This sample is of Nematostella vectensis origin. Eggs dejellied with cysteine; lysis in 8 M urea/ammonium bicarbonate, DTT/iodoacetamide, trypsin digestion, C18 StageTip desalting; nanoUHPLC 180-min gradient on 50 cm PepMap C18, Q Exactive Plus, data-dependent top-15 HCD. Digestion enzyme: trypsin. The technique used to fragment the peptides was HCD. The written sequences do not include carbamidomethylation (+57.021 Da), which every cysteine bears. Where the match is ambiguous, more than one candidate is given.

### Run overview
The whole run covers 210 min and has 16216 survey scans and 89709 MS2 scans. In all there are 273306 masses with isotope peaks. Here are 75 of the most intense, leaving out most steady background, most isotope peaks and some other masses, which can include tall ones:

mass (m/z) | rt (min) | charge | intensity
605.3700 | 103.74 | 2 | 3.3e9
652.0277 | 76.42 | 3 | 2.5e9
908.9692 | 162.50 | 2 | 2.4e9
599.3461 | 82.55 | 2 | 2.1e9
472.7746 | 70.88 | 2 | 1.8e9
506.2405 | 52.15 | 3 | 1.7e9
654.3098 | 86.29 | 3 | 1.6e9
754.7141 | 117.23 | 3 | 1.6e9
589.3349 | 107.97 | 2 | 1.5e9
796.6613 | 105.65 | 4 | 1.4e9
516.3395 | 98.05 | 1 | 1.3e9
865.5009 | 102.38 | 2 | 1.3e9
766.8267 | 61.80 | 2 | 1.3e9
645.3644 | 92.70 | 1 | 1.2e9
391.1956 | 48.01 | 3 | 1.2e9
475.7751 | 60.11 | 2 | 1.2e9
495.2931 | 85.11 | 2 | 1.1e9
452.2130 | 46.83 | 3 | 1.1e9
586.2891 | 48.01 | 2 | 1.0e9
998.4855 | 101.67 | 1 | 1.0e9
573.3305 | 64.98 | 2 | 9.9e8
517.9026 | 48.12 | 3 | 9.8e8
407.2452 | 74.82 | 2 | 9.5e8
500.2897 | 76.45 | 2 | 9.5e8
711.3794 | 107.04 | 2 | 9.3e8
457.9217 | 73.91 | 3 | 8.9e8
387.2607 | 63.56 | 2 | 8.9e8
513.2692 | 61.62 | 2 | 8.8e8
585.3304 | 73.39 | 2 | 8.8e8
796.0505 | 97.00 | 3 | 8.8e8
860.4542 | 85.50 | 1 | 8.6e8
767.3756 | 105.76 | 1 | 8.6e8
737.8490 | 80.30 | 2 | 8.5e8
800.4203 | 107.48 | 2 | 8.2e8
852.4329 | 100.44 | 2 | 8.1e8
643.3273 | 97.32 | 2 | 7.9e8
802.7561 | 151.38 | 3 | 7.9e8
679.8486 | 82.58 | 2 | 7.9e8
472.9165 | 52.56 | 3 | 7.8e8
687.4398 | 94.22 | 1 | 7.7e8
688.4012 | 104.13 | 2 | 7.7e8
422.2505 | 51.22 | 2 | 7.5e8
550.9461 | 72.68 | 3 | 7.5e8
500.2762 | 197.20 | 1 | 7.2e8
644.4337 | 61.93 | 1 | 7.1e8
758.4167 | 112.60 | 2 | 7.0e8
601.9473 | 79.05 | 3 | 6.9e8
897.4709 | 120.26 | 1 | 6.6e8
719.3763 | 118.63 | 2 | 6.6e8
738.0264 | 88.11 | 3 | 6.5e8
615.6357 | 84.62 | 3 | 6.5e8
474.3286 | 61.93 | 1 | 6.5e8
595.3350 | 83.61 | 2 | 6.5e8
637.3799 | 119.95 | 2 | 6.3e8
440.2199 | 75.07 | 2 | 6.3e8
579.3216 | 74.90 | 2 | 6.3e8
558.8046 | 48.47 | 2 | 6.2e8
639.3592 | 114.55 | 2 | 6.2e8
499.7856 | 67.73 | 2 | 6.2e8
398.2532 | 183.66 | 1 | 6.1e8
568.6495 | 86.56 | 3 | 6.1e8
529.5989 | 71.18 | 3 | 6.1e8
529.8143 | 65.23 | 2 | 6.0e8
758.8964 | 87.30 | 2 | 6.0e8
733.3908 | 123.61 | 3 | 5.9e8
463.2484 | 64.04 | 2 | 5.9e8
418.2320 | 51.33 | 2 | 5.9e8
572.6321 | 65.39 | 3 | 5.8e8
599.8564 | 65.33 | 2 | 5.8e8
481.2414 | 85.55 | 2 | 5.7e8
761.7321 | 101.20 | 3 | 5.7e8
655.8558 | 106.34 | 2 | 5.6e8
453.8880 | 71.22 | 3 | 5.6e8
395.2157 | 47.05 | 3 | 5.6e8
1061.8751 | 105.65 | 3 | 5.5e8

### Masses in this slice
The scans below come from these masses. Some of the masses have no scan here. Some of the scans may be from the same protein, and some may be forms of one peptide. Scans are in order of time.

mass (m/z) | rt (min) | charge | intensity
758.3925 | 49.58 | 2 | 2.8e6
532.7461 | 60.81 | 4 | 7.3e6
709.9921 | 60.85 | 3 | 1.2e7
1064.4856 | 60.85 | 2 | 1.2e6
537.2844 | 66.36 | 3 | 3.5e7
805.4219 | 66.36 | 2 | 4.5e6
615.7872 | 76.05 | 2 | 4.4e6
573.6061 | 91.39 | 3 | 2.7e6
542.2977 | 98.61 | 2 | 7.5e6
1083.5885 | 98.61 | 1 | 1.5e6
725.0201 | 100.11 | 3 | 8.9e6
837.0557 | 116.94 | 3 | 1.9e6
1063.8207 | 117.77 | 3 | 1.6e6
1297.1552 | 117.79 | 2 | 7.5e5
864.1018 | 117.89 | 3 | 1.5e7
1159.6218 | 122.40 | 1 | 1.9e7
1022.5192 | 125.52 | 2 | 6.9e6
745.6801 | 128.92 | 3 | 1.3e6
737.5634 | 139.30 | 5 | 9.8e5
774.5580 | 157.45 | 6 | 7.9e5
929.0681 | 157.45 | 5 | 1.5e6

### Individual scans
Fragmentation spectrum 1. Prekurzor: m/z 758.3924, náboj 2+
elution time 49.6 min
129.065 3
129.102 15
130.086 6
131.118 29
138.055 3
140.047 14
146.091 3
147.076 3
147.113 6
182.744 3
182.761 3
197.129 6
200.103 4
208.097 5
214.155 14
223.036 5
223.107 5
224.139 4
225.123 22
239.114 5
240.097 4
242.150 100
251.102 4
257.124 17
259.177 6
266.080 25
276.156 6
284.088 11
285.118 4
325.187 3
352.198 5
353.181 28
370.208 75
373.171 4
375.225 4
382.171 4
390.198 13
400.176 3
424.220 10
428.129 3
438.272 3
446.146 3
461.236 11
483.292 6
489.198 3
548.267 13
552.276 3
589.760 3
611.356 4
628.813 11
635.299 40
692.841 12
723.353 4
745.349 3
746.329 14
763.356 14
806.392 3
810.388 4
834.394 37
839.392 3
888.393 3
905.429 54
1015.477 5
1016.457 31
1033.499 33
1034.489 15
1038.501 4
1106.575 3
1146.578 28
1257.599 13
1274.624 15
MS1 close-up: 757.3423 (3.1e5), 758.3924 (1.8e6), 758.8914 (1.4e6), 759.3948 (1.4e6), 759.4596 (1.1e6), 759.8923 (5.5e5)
Peak assignments:
129.102,y(1)-H2O
130.086,y(1)-NH3
147.113,y(1)
200.103,int. QA
214.155,a(2)
224.139,b(2)-H2O
225.123,b(2)-NH3
242.150,b(2)
257.124,int. QQ
276.156,y(2)
352.198,b(3)-H2O
353.181,b(3)-NH3
370.208,b(3)
373.171,y(3)-NH3
390.198,y(3)
461.236,y(4)
483.292,b(4)
548.267,y(5)
611.356,b(5)
628.813,y(12)-H2O++
635.299,y(6)
692.841,y(13)-H2O++
745.349,y(7)-H2O
746.329,y(7)-NH3
763.356,y(7)
834.394,y(8)
905.429,y(9)
1015.477,y(10)-H2O
1016.457,y(10)-NH3
1033.499,y(10)
1146.578,y(11)
1257.599,y(12)-NH3
1274.624,y(12)
Putative peptide: IQQLQAAQSSANEK
How sure: confident
From: Uncharacterized protein (NEMVEDRAFT_v1g245886, A7SKK5)

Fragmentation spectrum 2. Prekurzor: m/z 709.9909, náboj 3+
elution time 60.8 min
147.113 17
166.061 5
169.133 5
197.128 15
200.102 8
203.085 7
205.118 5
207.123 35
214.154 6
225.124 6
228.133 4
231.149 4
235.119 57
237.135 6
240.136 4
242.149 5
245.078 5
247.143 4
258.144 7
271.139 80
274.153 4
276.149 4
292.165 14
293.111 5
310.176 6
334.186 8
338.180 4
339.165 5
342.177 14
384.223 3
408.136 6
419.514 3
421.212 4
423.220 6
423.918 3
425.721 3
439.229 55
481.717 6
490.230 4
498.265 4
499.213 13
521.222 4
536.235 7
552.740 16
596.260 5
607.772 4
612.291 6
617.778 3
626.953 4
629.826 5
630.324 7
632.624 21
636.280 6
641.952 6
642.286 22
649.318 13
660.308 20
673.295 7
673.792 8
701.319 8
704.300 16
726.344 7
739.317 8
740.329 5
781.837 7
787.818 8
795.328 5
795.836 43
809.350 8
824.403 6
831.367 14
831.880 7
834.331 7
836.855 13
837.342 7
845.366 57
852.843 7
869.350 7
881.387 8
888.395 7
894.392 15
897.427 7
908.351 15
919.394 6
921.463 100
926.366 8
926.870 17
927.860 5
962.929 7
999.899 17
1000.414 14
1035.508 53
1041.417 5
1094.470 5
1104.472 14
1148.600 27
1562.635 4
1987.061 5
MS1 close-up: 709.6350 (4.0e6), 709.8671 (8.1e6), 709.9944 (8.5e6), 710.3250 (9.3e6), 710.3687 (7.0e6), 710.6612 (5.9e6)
Peak assignments:
205.118,y(2)
274.153,b(2)-H2O
292.165,b(2)
334.186,int. VPH
342.177,y(3)
408.136,int. YED
421.212,b(3)
439.229,y(4)
521.222,int. YEDI
536.235,b(4)
649.318,b(5)
660.308,y(12)++
673.295,b(11)++
673.792,b(11)++ isotope
740.329,y(13)++
795.836,b(13)++
809.350,b(6)
836.855,b(14)-NH3++
845.366,b(14)++
888.395,b(7)-H2O
897.427,y(8)
1094.470,b(9)
Putative peptide: KYEDICPSTHNMNVPHVS
How sure: confident
From: Eukaryotic translation initiation factor 5A (NEMVEDRAFT_v1g176002, A7T0N1)

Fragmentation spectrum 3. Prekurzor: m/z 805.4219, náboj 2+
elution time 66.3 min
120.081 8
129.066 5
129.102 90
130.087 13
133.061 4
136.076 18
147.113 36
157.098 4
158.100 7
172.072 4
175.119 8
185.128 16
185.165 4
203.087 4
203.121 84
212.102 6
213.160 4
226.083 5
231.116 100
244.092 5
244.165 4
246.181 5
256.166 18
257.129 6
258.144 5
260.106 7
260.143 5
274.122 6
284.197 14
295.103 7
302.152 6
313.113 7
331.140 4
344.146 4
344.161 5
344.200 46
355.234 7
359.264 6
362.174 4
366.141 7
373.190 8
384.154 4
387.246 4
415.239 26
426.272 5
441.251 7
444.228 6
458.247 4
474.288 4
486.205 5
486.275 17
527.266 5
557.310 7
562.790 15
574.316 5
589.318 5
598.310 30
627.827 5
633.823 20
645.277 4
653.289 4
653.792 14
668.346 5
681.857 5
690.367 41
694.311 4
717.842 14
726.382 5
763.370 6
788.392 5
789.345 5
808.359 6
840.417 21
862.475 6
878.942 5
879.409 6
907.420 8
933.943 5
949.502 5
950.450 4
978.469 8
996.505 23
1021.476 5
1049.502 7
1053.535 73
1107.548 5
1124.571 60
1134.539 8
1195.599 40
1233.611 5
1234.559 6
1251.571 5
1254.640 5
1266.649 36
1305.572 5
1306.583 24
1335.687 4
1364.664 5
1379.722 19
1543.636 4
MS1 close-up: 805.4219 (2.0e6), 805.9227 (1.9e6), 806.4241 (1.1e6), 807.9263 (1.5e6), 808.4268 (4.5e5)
Peak assignments:
129.066,int. AG
129.102,y(1)-H2O
130.087,y(1)-NH3
147.113,y(1)
157.098,int. GV
185.128,int. LA
185.165,int. VL-CO
203.121,a(2)
213.160,int. VL
231.116,b(2)
246.181,y(2)
256.166,int. LAA
284.197,int. VLA
344.146,int. DDL
344.200,b(3)
355.234,int. VLAA
359.264,y(3)
415.239,b(4)
474.288,y(4)
486.275,b(5)
527.266,y(10)++
557.310,b(6)
562.790,y(11)++
589.318,y(5)
598.310,y(12)++
633.823,y(13)++
681.857,y(14)-NH3++
690.367,y(14)++
726.382,y(6)
840.417,y(7)
996.505,y(9)
1053.535,y(10)
1107.548,y(11)-NH3
1124.571,y(11)
1195.599,y(12)
1234.559,b(13)-NH3
1251.571,b(13)
1266.649,y(13)
1364.664,b(14)
1379.722,y(14)
Putative peptide: MVLAAAGGVNHDDLVK
How sure: confident
From: Mitochondrial-processing peptidase subunit beta (NEMVEDRAFT_v1g168160, A7S9Y6)

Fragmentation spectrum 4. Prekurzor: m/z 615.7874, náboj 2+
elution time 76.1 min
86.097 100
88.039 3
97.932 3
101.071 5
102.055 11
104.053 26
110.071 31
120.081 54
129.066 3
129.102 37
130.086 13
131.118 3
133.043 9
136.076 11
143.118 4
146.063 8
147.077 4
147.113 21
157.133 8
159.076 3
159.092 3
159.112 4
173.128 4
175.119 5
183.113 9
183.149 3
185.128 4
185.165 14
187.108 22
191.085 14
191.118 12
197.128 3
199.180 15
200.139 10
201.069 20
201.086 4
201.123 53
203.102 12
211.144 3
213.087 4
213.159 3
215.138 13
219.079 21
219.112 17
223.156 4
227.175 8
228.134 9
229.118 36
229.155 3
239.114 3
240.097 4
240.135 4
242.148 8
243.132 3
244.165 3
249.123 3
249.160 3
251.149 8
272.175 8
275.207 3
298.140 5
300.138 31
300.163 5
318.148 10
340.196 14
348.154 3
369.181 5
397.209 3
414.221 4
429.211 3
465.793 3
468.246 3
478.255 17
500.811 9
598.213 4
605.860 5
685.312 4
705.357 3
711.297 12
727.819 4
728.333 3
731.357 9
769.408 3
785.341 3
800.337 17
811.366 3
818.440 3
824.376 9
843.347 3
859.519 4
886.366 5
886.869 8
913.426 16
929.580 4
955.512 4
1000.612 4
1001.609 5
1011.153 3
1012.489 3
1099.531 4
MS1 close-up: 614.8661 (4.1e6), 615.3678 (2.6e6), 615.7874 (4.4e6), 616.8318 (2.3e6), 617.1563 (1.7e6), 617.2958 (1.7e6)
Peak assignments:
86.097,immonium L/I
88.039,immonium D
102.055,immonium E
104.053,immonium M
110.071,immonium H
185.128,y(2)-H2O
191.085,a(2)
201.069,b(2)-H2O
219.079,b(2)
300.138,b(3)-H2O
318.148,b(3)
340.196,y(3)
685.312,y(6)
800.337,y(7)
913.426,y(8)
1012.489,y(9)
1099.531,y(10)
Putative peptide: MSVIDDETHLA
How sure: confident
From: Band 7 domain-containing protein (NEMVEDRAFT_v1g140391, A7T0H4)

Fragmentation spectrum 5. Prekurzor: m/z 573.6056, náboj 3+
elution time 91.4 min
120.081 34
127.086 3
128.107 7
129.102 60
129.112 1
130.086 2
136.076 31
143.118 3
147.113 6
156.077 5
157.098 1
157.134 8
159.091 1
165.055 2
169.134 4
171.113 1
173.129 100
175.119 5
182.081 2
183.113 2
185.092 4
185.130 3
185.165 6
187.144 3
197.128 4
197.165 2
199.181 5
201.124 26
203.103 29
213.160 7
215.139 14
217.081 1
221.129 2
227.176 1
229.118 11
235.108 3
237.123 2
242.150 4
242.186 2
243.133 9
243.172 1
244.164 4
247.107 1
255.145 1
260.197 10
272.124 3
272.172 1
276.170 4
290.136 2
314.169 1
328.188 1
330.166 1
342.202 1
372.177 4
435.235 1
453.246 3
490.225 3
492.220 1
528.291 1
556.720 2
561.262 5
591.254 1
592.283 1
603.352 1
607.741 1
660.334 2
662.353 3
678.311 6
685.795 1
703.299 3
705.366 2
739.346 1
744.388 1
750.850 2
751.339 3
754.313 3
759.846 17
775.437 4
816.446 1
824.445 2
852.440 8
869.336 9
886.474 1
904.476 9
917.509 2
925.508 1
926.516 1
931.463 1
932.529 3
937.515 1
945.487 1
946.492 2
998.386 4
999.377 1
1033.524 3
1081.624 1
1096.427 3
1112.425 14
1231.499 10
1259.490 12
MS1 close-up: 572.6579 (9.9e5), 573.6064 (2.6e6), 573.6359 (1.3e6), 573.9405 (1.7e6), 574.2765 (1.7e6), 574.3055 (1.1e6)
Peak assignments: -
Putative peptide: unidentified

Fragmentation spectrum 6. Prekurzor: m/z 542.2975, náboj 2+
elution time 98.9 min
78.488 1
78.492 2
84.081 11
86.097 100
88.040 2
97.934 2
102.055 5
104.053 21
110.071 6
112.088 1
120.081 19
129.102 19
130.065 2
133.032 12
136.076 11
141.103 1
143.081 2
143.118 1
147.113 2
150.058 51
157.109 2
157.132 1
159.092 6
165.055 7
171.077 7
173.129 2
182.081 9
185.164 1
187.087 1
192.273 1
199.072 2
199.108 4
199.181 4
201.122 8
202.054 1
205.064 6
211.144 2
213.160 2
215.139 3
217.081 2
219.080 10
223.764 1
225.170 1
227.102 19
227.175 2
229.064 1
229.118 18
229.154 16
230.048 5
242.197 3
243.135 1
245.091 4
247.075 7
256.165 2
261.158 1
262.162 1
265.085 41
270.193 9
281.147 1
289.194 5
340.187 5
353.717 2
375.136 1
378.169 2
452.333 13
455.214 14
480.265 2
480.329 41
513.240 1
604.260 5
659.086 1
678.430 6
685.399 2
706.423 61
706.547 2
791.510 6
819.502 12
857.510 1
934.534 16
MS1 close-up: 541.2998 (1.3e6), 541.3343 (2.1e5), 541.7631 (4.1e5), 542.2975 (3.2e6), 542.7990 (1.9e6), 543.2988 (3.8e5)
Peak assignments:
86.097,immonium L/I
88.040,immonium D
102.055,immonium E
104.053,immonium M
112.088,immonium R-NH3
150.058,y(1)
199.108,int. PE-CO
201.122,int. ID-CO
211.144,int. IP
215.139,int. EI-CO
227.102,int. PE
229.118,int. ID
242.197,a(2)
243.135,int. EI
247.075,y(2)-H2O
265.085,y(2)
270.193,b(2)
289.194,b(5)++
340.187,int. LPE
353.717,b(6)++
378.169,y(3)
452.333,a(4)
455.214,int. PEID
480.329,b(4)
604.260,y(5)
678.430,a(6)
706.423,b(6)
791.510,a(7)
819.502,b(7)
934.534,b(8)
Putative peptide: RIPLPEIDM
How sure: confident
From: Mitochondrial-processing peptidase subunit beta (NEMVEDRAFT_v1g168160, A7S9Y6)

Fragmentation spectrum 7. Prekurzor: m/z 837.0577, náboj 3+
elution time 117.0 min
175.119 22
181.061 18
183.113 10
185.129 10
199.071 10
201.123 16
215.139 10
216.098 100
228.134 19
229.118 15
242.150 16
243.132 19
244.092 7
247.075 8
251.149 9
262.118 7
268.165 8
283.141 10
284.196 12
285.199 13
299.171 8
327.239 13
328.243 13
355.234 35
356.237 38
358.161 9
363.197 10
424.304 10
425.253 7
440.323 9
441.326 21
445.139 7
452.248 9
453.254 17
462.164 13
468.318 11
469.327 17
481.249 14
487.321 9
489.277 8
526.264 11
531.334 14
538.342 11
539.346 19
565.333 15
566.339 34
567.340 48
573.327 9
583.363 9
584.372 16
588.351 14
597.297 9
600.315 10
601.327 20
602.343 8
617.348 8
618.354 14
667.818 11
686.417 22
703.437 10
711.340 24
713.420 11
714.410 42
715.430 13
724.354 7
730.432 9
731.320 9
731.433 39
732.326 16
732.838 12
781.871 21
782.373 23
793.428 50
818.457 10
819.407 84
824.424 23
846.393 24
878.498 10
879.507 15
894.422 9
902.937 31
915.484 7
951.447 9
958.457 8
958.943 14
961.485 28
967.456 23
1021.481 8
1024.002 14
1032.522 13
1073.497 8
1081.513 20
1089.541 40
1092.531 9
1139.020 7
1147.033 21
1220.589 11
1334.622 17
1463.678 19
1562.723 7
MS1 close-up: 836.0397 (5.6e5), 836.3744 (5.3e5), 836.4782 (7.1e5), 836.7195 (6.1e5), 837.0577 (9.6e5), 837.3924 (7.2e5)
Peak assignments:
175.119,y(1)
199.071,b(2)-NH3
216.098,b(2)
299.171,int. LNA
358.161,int. DLE
363.197,y(3)
445.139,b(4)-NH3
462.164,b(4)
481.249,y(8)++
526.264,y(4)
597.297,y(5)
667.818,y(12)++
711.340,y(6)
781.871,y(14)++
782.373,y(14)++ isotope
824.424,y(7)
846.393,y(15)++
894.422,y(16)-NH3++
902.937,y(16)++
958.457,y(17)-H2O++
958.943,y(17)-NH3++
961.485,y(8)
967.456,y(17)++
1024.002,y(18)++
1032.522,y(9)
1073.497,b(19)++
1081.513,y(19)++
1089.541,y(10)
1147.033,y(20)++
1220.589,y(11)
1334.622,y(12)
1463.678,y(13)
1562.723,y(14)
Putative peptide: SQMDLELEVENMGAHLNAYTSR as its M+1 isotope
How sure: confident
From: Mitochondrial-processing peptidase subunit beta (NEMVEDRAFT_v1g168160, A7S9Y6)

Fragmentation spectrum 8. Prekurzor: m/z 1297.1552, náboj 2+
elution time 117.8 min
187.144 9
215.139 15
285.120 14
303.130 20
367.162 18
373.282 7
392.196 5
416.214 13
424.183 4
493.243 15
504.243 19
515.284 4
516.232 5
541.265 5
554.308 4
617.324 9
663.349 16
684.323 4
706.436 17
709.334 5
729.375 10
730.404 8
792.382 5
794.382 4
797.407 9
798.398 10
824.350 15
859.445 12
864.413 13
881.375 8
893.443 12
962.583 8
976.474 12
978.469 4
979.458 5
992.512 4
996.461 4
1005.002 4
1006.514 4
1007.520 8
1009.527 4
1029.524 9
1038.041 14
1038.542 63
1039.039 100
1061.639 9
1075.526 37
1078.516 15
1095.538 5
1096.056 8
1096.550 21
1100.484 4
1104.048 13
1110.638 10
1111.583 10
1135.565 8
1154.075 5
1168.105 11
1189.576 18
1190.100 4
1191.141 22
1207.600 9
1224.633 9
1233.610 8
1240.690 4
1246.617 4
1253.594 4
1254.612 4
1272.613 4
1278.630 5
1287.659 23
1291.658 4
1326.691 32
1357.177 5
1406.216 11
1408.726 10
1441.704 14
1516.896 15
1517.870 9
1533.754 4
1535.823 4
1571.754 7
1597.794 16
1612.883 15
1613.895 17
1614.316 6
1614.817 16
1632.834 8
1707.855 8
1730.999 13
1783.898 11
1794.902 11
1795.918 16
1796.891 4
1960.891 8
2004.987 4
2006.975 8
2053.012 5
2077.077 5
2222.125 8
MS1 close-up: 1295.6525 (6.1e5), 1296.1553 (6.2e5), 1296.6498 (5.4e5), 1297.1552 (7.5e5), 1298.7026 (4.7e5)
Peak assignments:
187.144,a(2)
215.139,b(2)
392.196,y(3)
493.243,y(4)
516.232,b(5)
663.349,y(6)
684.323,b(7)
792.382,y(7)
797.407,b(8)
893.443,y(8)
1006.514,y(9)
1007.520,y(9) isotope
1029.524,y(20)-NH3++
1038.041,y(20)++
1038.542,y(20)++ isotope
1039.039,y(20)++ 2nd isotope
1095.538,y(21)++
1135.565,y(10)
1189.576,y(11)-NH3
1253.594,b(13)-H2O
1632.834,y(15)-NH3
Putative peptide: TLADDPALSGDKSLAEITEGLTNMK as its M+3 isotope
How sure: probable
From: Uncharacterized protein (NEMVEDRAFT_v1g245886, A7SKK5)

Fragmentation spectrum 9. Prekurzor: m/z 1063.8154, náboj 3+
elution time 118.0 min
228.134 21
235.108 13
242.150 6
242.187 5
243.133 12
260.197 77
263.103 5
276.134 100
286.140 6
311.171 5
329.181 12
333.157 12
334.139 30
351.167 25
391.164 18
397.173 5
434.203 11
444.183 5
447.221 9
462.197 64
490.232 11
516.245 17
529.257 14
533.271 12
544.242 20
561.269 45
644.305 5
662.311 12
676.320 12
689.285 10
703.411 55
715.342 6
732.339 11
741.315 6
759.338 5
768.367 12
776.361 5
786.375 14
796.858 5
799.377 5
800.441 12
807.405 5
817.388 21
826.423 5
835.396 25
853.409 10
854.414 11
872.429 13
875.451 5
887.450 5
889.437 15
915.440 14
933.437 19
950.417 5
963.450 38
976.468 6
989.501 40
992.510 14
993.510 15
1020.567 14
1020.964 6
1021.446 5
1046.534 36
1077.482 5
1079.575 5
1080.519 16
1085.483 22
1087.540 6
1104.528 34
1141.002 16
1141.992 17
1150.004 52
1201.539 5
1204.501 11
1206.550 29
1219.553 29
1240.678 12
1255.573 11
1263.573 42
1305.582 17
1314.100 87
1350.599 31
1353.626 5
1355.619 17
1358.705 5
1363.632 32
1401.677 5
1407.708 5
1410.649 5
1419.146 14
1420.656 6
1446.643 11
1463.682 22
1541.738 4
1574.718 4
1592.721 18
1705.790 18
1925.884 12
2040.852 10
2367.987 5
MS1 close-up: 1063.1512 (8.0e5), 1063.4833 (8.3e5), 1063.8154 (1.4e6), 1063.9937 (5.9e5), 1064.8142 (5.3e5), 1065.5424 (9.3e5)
Peak assignments:
228.134,int. QV
235.108,int. DF-CO
242.187,y(2)-H2O
243.133,int. IE
260.197,y(2)
263.103,int. DF
276.134,int. FQ
311.171,int. QVT-H2O
329.181,int. QVT
334.139,b(3)
391.164,int. DFQ
434.203,a(4)
444.183,b(4)-H2O
462.197,b(4)
490.232,int. DFQV
533.271,a(5)
544.242,b(5)-NH3
561.269,b(5)
644.305,b(6)-H2O
662.311,b(6)
703.411,y(6)
732.339,y(13)++
759.338,b(7)-NH3
776.361,b(7)
796.858,y(14)++
853.409,y(15)++
872.429,b(8)-NH3
875.451,y(8)
889.437,b(8)
963.450,y(17)++
989.501,y(9)
1020.964,y(18)++
1085.483,y(19)++
1104.528,y(10)
1141.002,y(20)-H2O++
1150.004,y(20)++
1201.539,y(11)-H2O
1206.550,y(21)++
1219.553,y(11)
1263.573,y(22)++
1305.582,y(23)-NH3++
1314.100,y(23)++
1350.599,y(12)
1363.632,y(24)++
1419.146,y(25)-NH3++
1446.643,y(13)-NH3
1463.682,y(13)
1574.718,y(14)-H2O
1592.721,y(14)
1705.790,y(15)
1925.884,y(17)
Putative peptide: ADFQVTNIEEDGYLELMDDNGDTRADIK as its M+2 isotope
How sure: confident
From: Eukaryotic translation initiation factor 5A (NEMVEDRAFT_v1g176002, A7T0N1)

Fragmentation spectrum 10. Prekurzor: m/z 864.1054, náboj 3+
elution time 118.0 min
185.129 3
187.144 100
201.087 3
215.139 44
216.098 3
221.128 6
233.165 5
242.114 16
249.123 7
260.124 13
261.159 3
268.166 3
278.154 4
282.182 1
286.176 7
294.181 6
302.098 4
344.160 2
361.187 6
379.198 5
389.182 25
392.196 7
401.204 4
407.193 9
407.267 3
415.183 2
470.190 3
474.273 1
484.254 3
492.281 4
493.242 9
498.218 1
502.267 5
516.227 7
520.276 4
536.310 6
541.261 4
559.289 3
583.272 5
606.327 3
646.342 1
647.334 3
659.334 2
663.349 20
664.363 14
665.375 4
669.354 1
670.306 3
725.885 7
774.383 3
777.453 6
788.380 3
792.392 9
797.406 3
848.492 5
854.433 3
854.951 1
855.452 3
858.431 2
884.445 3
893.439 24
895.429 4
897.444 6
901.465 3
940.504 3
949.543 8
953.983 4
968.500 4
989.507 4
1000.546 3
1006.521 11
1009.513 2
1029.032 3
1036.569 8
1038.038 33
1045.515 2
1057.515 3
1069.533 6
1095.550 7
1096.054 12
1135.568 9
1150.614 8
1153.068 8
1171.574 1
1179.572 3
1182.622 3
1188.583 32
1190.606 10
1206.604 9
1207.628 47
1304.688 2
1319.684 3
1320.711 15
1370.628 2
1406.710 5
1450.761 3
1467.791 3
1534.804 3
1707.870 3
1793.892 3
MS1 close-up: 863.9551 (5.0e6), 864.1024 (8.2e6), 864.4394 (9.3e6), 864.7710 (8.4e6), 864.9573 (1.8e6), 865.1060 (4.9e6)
Peak assignments:
185.129,int. LA
187.144,a(2)
201.087,int. AE
215.139,b(2)
216.098,int. TN
268.166,b(3)-H2O
278.154,y(2)
282.182,int. PAL
286.176,b(3)
302.098,int. ADD
392.196,y(3)
401.204,b(4)
415.183,int. LADD
493.242,y(4)
498.218,b(5)-H2O
516.227,b(5)
541.261,int. PALSGD
606.327,y(5)
663.349,y(6)
774.383,y(7)-H2O
792.392,y(7)
797.406,b(8)
858.431,p-NH3+++
884.445,b(9)
893.439,y(8)
897.444,y(17)++
953.983,y(18)++
989.507,y(19)++
1006.521,y(9)
1029.032,y(20)-H2O++
1038.038,y(20)++
1095.550,y(21)++
1096.054,y(21)++ isotope
1135.568,y(10)
1153.068,y(22)++
1179.572,y(23)-H2O++
1188.583,y(23)++
1206.604,y(11)
1319.684,y(12)
1406.710,y(13)
1534.804,y(14)
1793.892,y(17)
Putative peptide: TLADDPALSGDKSLAEITEGLTNMK
How sure: confident
From: Uncharacterized protein (NEMVEDRAFT_v1g245886, A7SKK5)

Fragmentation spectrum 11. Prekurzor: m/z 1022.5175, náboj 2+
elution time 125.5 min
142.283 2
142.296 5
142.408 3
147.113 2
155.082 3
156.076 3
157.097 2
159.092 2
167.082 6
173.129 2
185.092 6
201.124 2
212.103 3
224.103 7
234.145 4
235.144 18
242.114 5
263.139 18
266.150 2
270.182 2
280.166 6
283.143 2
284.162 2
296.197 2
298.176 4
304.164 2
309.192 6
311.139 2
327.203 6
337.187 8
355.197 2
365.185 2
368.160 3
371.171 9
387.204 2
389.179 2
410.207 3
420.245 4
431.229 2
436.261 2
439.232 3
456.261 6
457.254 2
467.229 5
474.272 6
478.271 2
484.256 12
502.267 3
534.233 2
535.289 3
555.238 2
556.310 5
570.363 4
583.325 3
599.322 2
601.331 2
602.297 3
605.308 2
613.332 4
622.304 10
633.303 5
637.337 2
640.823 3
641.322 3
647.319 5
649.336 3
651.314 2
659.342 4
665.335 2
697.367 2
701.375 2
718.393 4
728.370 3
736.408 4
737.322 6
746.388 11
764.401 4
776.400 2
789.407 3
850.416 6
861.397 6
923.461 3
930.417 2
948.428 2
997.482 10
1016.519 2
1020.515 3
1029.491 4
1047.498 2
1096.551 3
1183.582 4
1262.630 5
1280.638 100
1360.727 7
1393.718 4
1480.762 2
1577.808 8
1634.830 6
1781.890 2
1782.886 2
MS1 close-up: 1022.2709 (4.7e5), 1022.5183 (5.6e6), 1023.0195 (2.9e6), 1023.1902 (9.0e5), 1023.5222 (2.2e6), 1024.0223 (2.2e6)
Peak assignments:
147.113,y(1)
155.082,int. GP
157.097,int. PS-CO
167.082,int. PS-H2O
173.129,int. SI-CO
185.092,int. PS
201.124,int. SI
224.103,int. GPS-H2O
234.145,y(2)
235.144,a(2)
242.114,int. GPS
263.139,b(2)
266.150,int. PSV-H2O
280.166,int. PSI-H2O
283.143,int. YF-CO
284.162,int. PSV
298.176,int. PSI
311.139,int. YF
355.197,int. GPSI
368.160,int. YFG
389.179,int. FGPS
410.207,b(3)
420.245,y(4)
431.229,int. PSVF
439.232,a(4)
467.229,b(4)
622.304,y(6)
633.303,b(6)-H2O
640.823,y(12)++
641.322,y(12)++ isotope
651.314,b(6)
659.342,int. PSVFLD
697.367,y(13)++
736.408,a(7)
746.388,b(7)-H2O
764.401,b(7)
789.407,y(15)++
850.416,y(8)
997.482,y(9)
1096.551,y(10)
1183.582,y(11)
1262.630,y(12)-H2O
1280.638,y(12)
1393.718,y(13)
1480.762,y(14)
1577.808,y(15)
1634.830,y(16)
1781.890,y(17)
1782.886,y(17) isotope
Putative peptide: VYFGPSIPSVFLDSDSVSK
How sure: confident
From: Band 7 domain-containing protein (NEMVEDRAFT_v1g140391, A7T0H4)

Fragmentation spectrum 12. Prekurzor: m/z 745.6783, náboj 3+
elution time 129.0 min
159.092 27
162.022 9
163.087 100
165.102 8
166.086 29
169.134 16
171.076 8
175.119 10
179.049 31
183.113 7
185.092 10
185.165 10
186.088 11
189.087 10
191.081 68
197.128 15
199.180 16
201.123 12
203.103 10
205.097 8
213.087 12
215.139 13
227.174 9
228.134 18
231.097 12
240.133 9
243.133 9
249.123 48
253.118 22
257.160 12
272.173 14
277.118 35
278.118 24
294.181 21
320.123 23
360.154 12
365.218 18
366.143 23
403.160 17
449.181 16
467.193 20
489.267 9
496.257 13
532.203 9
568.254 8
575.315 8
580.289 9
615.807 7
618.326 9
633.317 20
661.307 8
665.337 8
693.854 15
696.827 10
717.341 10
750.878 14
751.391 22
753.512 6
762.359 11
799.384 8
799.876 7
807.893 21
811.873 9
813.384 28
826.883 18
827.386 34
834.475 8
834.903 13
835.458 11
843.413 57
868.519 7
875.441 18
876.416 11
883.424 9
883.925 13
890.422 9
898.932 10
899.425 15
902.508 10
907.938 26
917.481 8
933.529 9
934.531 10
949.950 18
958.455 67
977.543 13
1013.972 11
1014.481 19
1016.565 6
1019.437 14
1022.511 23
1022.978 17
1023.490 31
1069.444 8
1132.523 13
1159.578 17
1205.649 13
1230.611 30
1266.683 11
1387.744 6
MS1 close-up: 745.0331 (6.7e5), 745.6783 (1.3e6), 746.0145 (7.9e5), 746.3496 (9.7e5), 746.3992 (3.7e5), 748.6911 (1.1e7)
Peak assignments:
163.087,a(1)
183.113,y(3)++
186.088,int. AN
191.081,b(1)
203.103,int. ET-CO
213.087,int. ET-H2O
215.139,int. LE-CO
228.134,int. GVA
231.097,int. ET
243.133,int. LE
294.181,y(2)
320.123,b(2)
365.218,y(3)
403.160,b(3)-H2O
496.257,y(4)
532.203,b(4)-H2O
580.289,y(9)++
615.807,y(10)++
633.317,y(5)
665.337,y(11)++
693.854,y(12)++
750.878,y(13)++
762.359,y(6)
799.384,y(14)-NH3++
807.893,y(14)++
834.903,y(15)-NH3++
843.413,y(15)++
875.441,y(7)
898.932,y(16)-H2O++
899.425,y(16)-NH3++
907.938,y(16)++
949.950,y(17)-NH3++
958.455,y(17)++
1013.972,y(18)-H2O++
1014.481,y(18)-H2O++ isotope
1022.511,y(8)
1022.978,y(18)++
1159.578,y(9)
1230.611,y(10)
Putative peptide: [Carbamyl]-FETEANNGVAHFLEHMAFK
How sure: probable
From: Mitochondrial-processing peptidase subunit beta (NEMVEDRAFT_v1g168160, A7S9Y6)

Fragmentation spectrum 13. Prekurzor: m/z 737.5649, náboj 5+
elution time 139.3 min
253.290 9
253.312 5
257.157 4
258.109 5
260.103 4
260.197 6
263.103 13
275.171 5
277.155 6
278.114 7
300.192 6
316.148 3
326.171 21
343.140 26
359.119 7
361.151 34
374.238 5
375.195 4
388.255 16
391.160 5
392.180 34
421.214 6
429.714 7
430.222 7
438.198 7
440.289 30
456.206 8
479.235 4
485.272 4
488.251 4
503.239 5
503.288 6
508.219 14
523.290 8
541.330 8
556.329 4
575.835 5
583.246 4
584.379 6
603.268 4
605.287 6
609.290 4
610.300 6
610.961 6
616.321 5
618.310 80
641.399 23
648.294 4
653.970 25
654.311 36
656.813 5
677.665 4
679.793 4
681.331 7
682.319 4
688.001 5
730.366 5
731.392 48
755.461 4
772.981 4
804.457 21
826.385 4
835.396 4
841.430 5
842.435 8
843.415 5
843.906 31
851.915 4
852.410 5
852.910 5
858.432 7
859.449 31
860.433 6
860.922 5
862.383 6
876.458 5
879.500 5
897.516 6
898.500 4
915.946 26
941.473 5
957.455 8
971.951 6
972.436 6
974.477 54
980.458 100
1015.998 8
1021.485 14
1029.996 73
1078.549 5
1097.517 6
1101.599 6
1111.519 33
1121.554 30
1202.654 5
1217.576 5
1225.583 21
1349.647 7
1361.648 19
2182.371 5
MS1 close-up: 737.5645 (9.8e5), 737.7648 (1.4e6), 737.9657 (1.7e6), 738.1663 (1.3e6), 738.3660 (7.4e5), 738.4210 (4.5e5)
Peak assignments:
258.109,int. QE
260.197,y(2)
263.103,int. FD
277.155,int. YI
359.119,int. DEN
374.238,y(3)
391.160,int. FDQ
392.180,int. EVY
429.714,b(7)++
430.222,y(7)++
479.235,y(8)-NH3++
485.272,y(4)-H2O
503.239,b(4)
503.288,y(4)
610.961,b(15)+++
616.321,b(5)
618.310,y(5)
653.970,b(16)+++
730.366,b(6)
731.392,y(6)
841.430,y(7)-H2O
842.435,y(7)-NH3
851.915,b(14)++
852.410,b(14)++ isotope
852.910,b(14)++ 2nd isotope
858.432,b(7)
859.449,y(7)
915.946,b(15)++
957.455,y(8)-NH3
971.951,b(16)-NH3++
974.477,y(8)
980.458,b(16)++
1021.485,b(17)-NH3++
1029.996,b(17)++
1111.519,b(18)++
1121.554,y(9)
1225.583,b(20)++
1349.647,y(11)
Putative peptide: VHHELNQFCSVHTLQEVYIDLFDQIDENLK
How sure: confident
From: Band 7 domain-containing protein (NEMVEDRAFT_v1g140391, A7T0H4)

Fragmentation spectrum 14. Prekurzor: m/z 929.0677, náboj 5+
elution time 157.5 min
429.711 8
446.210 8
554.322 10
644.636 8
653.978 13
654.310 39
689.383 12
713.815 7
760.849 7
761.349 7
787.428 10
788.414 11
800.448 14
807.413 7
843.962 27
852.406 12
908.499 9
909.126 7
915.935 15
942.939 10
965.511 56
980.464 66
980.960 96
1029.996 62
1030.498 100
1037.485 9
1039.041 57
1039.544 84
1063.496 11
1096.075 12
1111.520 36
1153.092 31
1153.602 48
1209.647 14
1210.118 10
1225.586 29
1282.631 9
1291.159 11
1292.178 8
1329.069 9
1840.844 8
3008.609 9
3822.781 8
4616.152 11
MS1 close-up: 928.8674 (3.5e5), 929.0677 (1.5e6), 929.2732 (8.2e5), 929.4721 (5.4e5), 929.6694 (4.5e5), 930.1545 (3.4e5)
Peak assignments:
429.711,b(7)++
653.978,b(16)+++
654.310,b(16)+++ isotope
689.383,y(6)
787.428,y(14)++
843.962,y(15)++
915.935,b(15)++
965.511,y(17)++
980.464,b(16)++
980.960,b(16)++ isotope
1029.996,b(17)++
1030.498,b(17)++ isotope
1039.041,y(18)++
1039.544,y(18)++ isotope
1111.520,b(18)++
1153.092,y(20)++
1153.602,y(20)++ isotope
1209.647,y(21)++
1225.586,b(20)++
1291.159,y(22)++
Putative peptide: VHHELNQFCSVHTLQEVYIDLFDQIDENLKTALQSDLVK as its M+2 isotope
How sure: probable
From: Band 7 domain-containing protein (NEMVEDRAFT_v1g140391, A7T0H4)

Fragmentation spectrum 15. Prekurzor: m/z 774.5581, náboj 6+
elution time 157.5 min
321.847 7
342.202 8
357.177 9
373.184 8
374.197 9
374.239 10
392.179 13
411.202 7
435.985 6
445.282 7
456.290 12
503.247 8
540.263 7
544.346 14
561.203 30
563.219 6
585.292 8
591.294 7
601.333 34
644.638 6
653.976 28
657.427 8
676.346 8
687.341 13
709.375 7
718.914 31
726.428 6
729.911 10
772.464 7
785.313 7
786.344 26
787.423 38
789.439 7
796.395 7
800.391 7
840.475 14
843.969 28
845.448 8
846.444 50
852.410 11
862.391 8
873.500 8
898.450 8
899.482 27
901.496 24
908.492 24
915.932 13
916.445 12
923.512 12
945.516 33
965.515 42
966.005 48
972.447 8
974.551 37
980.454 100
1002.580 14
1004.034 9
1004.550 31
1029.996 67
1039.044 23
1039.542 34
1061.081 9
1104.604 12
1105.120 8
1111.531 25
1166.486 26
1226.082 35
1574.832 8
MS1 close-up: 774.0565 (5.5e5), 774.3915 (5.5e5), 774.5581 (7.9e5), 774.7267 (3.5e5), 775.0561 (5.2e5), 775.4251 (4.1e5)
Peak assignments:
342.202,int. IDL
357.177,b(6)-NH3++
374.197,b(3)
392.179,int. EVY
456.290,y(4)-H2O
503.247,b(8)++
653.976,b(16)+++
729.911,y(13)++
787.423,y(14)++
843.969,y(15)++
873.500,y(8)
899.482,y(16)-NH3++
915.932,b(15)++
965.515,y(17)++
974.551,y(9)
980.454,b(16)++
1029.996,b(17)++
1039.044,y(18)++
1039.542,y(18)++ isotope
1111.531,b(18)++
Putative peptide: VHHELNQFCSVHTLQEVYIDLFDQIDENLKTALQSDLVK as its M+3 isotope
How sure: possible
Could also be: VHHELNQFCSVHTLQEVYIDLFDQ[Deamidated]IDENLKTALQSDLVK as its M+2 isotope, unlikely
The extra dalton could be deamidation or an isotope peak.
From: Band 7 domain-containing protein (NEMVEDRAFT_v1g140391, A7T0H4)

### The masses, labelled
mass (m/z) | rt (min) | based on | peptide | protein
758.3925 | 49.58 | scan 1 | IQQLQAAQSSANEK | Uncharacterized protein (A7SKK5)
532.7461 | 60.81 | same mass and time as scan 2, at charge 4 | KYEDICPSTHNMNVPHVS | Eukaryotic translation initiation factor 5A (A7T0N1)
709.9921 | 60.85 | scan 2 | KYEDICPSTHNMNVPHVS | Eukaryotic translation initiation factor 5A (A7T0N1)
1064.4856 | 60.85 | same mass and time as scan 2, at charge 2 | KYEDICPSTHNMNVPHVS | Eukaryotic translation initiation factor 5A (A7T0N1)
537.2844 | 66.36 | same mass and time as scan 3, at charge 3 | MVLAAAGGVNHDDLVK | Mitochondrial-processing peptidase subunit beta (A7S9Y6)
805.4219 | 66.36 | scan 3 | MVLAAAGGVNHDDLVK | Mitochondrial-processing peptidase subunit beta (A7S9Y6)
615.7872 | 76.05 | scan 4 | MSVIDDETHLA | Band 7 domain-containing protein (A7T0H4)
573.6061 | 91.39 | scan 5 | no label | -
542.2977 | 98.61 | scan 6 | RIPLPEIDM | Mitochondrial-processing peptidase subunit beta (A7S9Y6)
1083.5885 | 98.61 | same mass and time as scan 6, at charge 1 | RIPLPEIDM | Mitochondrial-processing peptidase subunit beta (A7S9Y6)
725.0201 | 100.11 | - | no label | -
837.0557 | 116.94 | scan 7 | SQMDLELEVENMGAHLNAYTSR as its M+1 isotope | Mitochondrial-processing peptidase subunit beta (A7S9Y6)
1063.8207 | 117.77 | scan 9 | ADFQVTNIEEDGYLELMDDNGDTRADIK as its M+2 isotope | Eukaryotic translation initiation factor 5A (A7T0N1)
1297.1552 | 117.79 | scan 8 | TLADDPALSGDKSLAEITEGLTNMK as its M+3 isotope | Uncharacterized protein (A7SKK5)
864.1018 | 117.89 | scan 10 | TLADDPALSGDKSLAEITEGLTNMK | Uncharacterized protein (A7SKK5)
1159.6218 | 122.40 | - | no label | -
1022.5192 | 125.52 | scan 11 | VYFGPSIPSVFLDSDSVSK | Band 7 domain-containing protein (A7T0H4)
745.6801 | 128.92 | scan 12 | [Carbamyl]-FETEANNGVAHFLEHMAFK | Mitochondrial-processing peptidase subunit beta (A7S9Y6)
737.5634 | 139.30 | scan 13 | VHHELNQFCSVHTLQEVYIDLFDQIDENLK | Band 7 domain-containing protein (A7T0H4)
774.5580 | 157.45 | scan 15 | VHHELNQFCSVHTLQEVYIDLFDQIDENLKTALQSDLVK as its M+3 isotope (uncertain) | Band 7 domain-containing protein (A7T0H4)
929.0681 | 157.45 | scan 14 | VHHELNQFCSVHTLQEVYIDLFDQIDENLKTALQSDLVK as its M+2 isotope | Band 7 domain-containing protein (A7T0H4)

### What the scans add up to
- Scans 1, 8 and 10: 2 peptides of Uncharacterized protein (NEMVEDRAFT_v1g245886, A7SKK5). These scans cover residues 233-246 and 286-310 of its 314 residues.
- Scans 2 and 9: 2 peptides of Eukaryotic translation initiation factor 5A (NEMVEDRAFT_v1g176002, A7T0N1). These scans cover residues 71-88 and 90-117 of its 160 residues.
- Scans 3, 6, 7 and 12: 4 peptides of Mitochondrial-processing peptidase subunit beta (NEMVEDRAFT_v1g168160, A7S9Y6). These scans cover residues 88-106, 112-133, 236-251 and 428-436 of its 485 residues.
- Scans 4, 11, 13, 14 and 15: 4 peptides of Band 7 domain-containing protein (NEMVEDRAFT_v1g140391, A7T0H4). These scans cover residues 121-159, 243-253 and 296-314 of its 321 residues.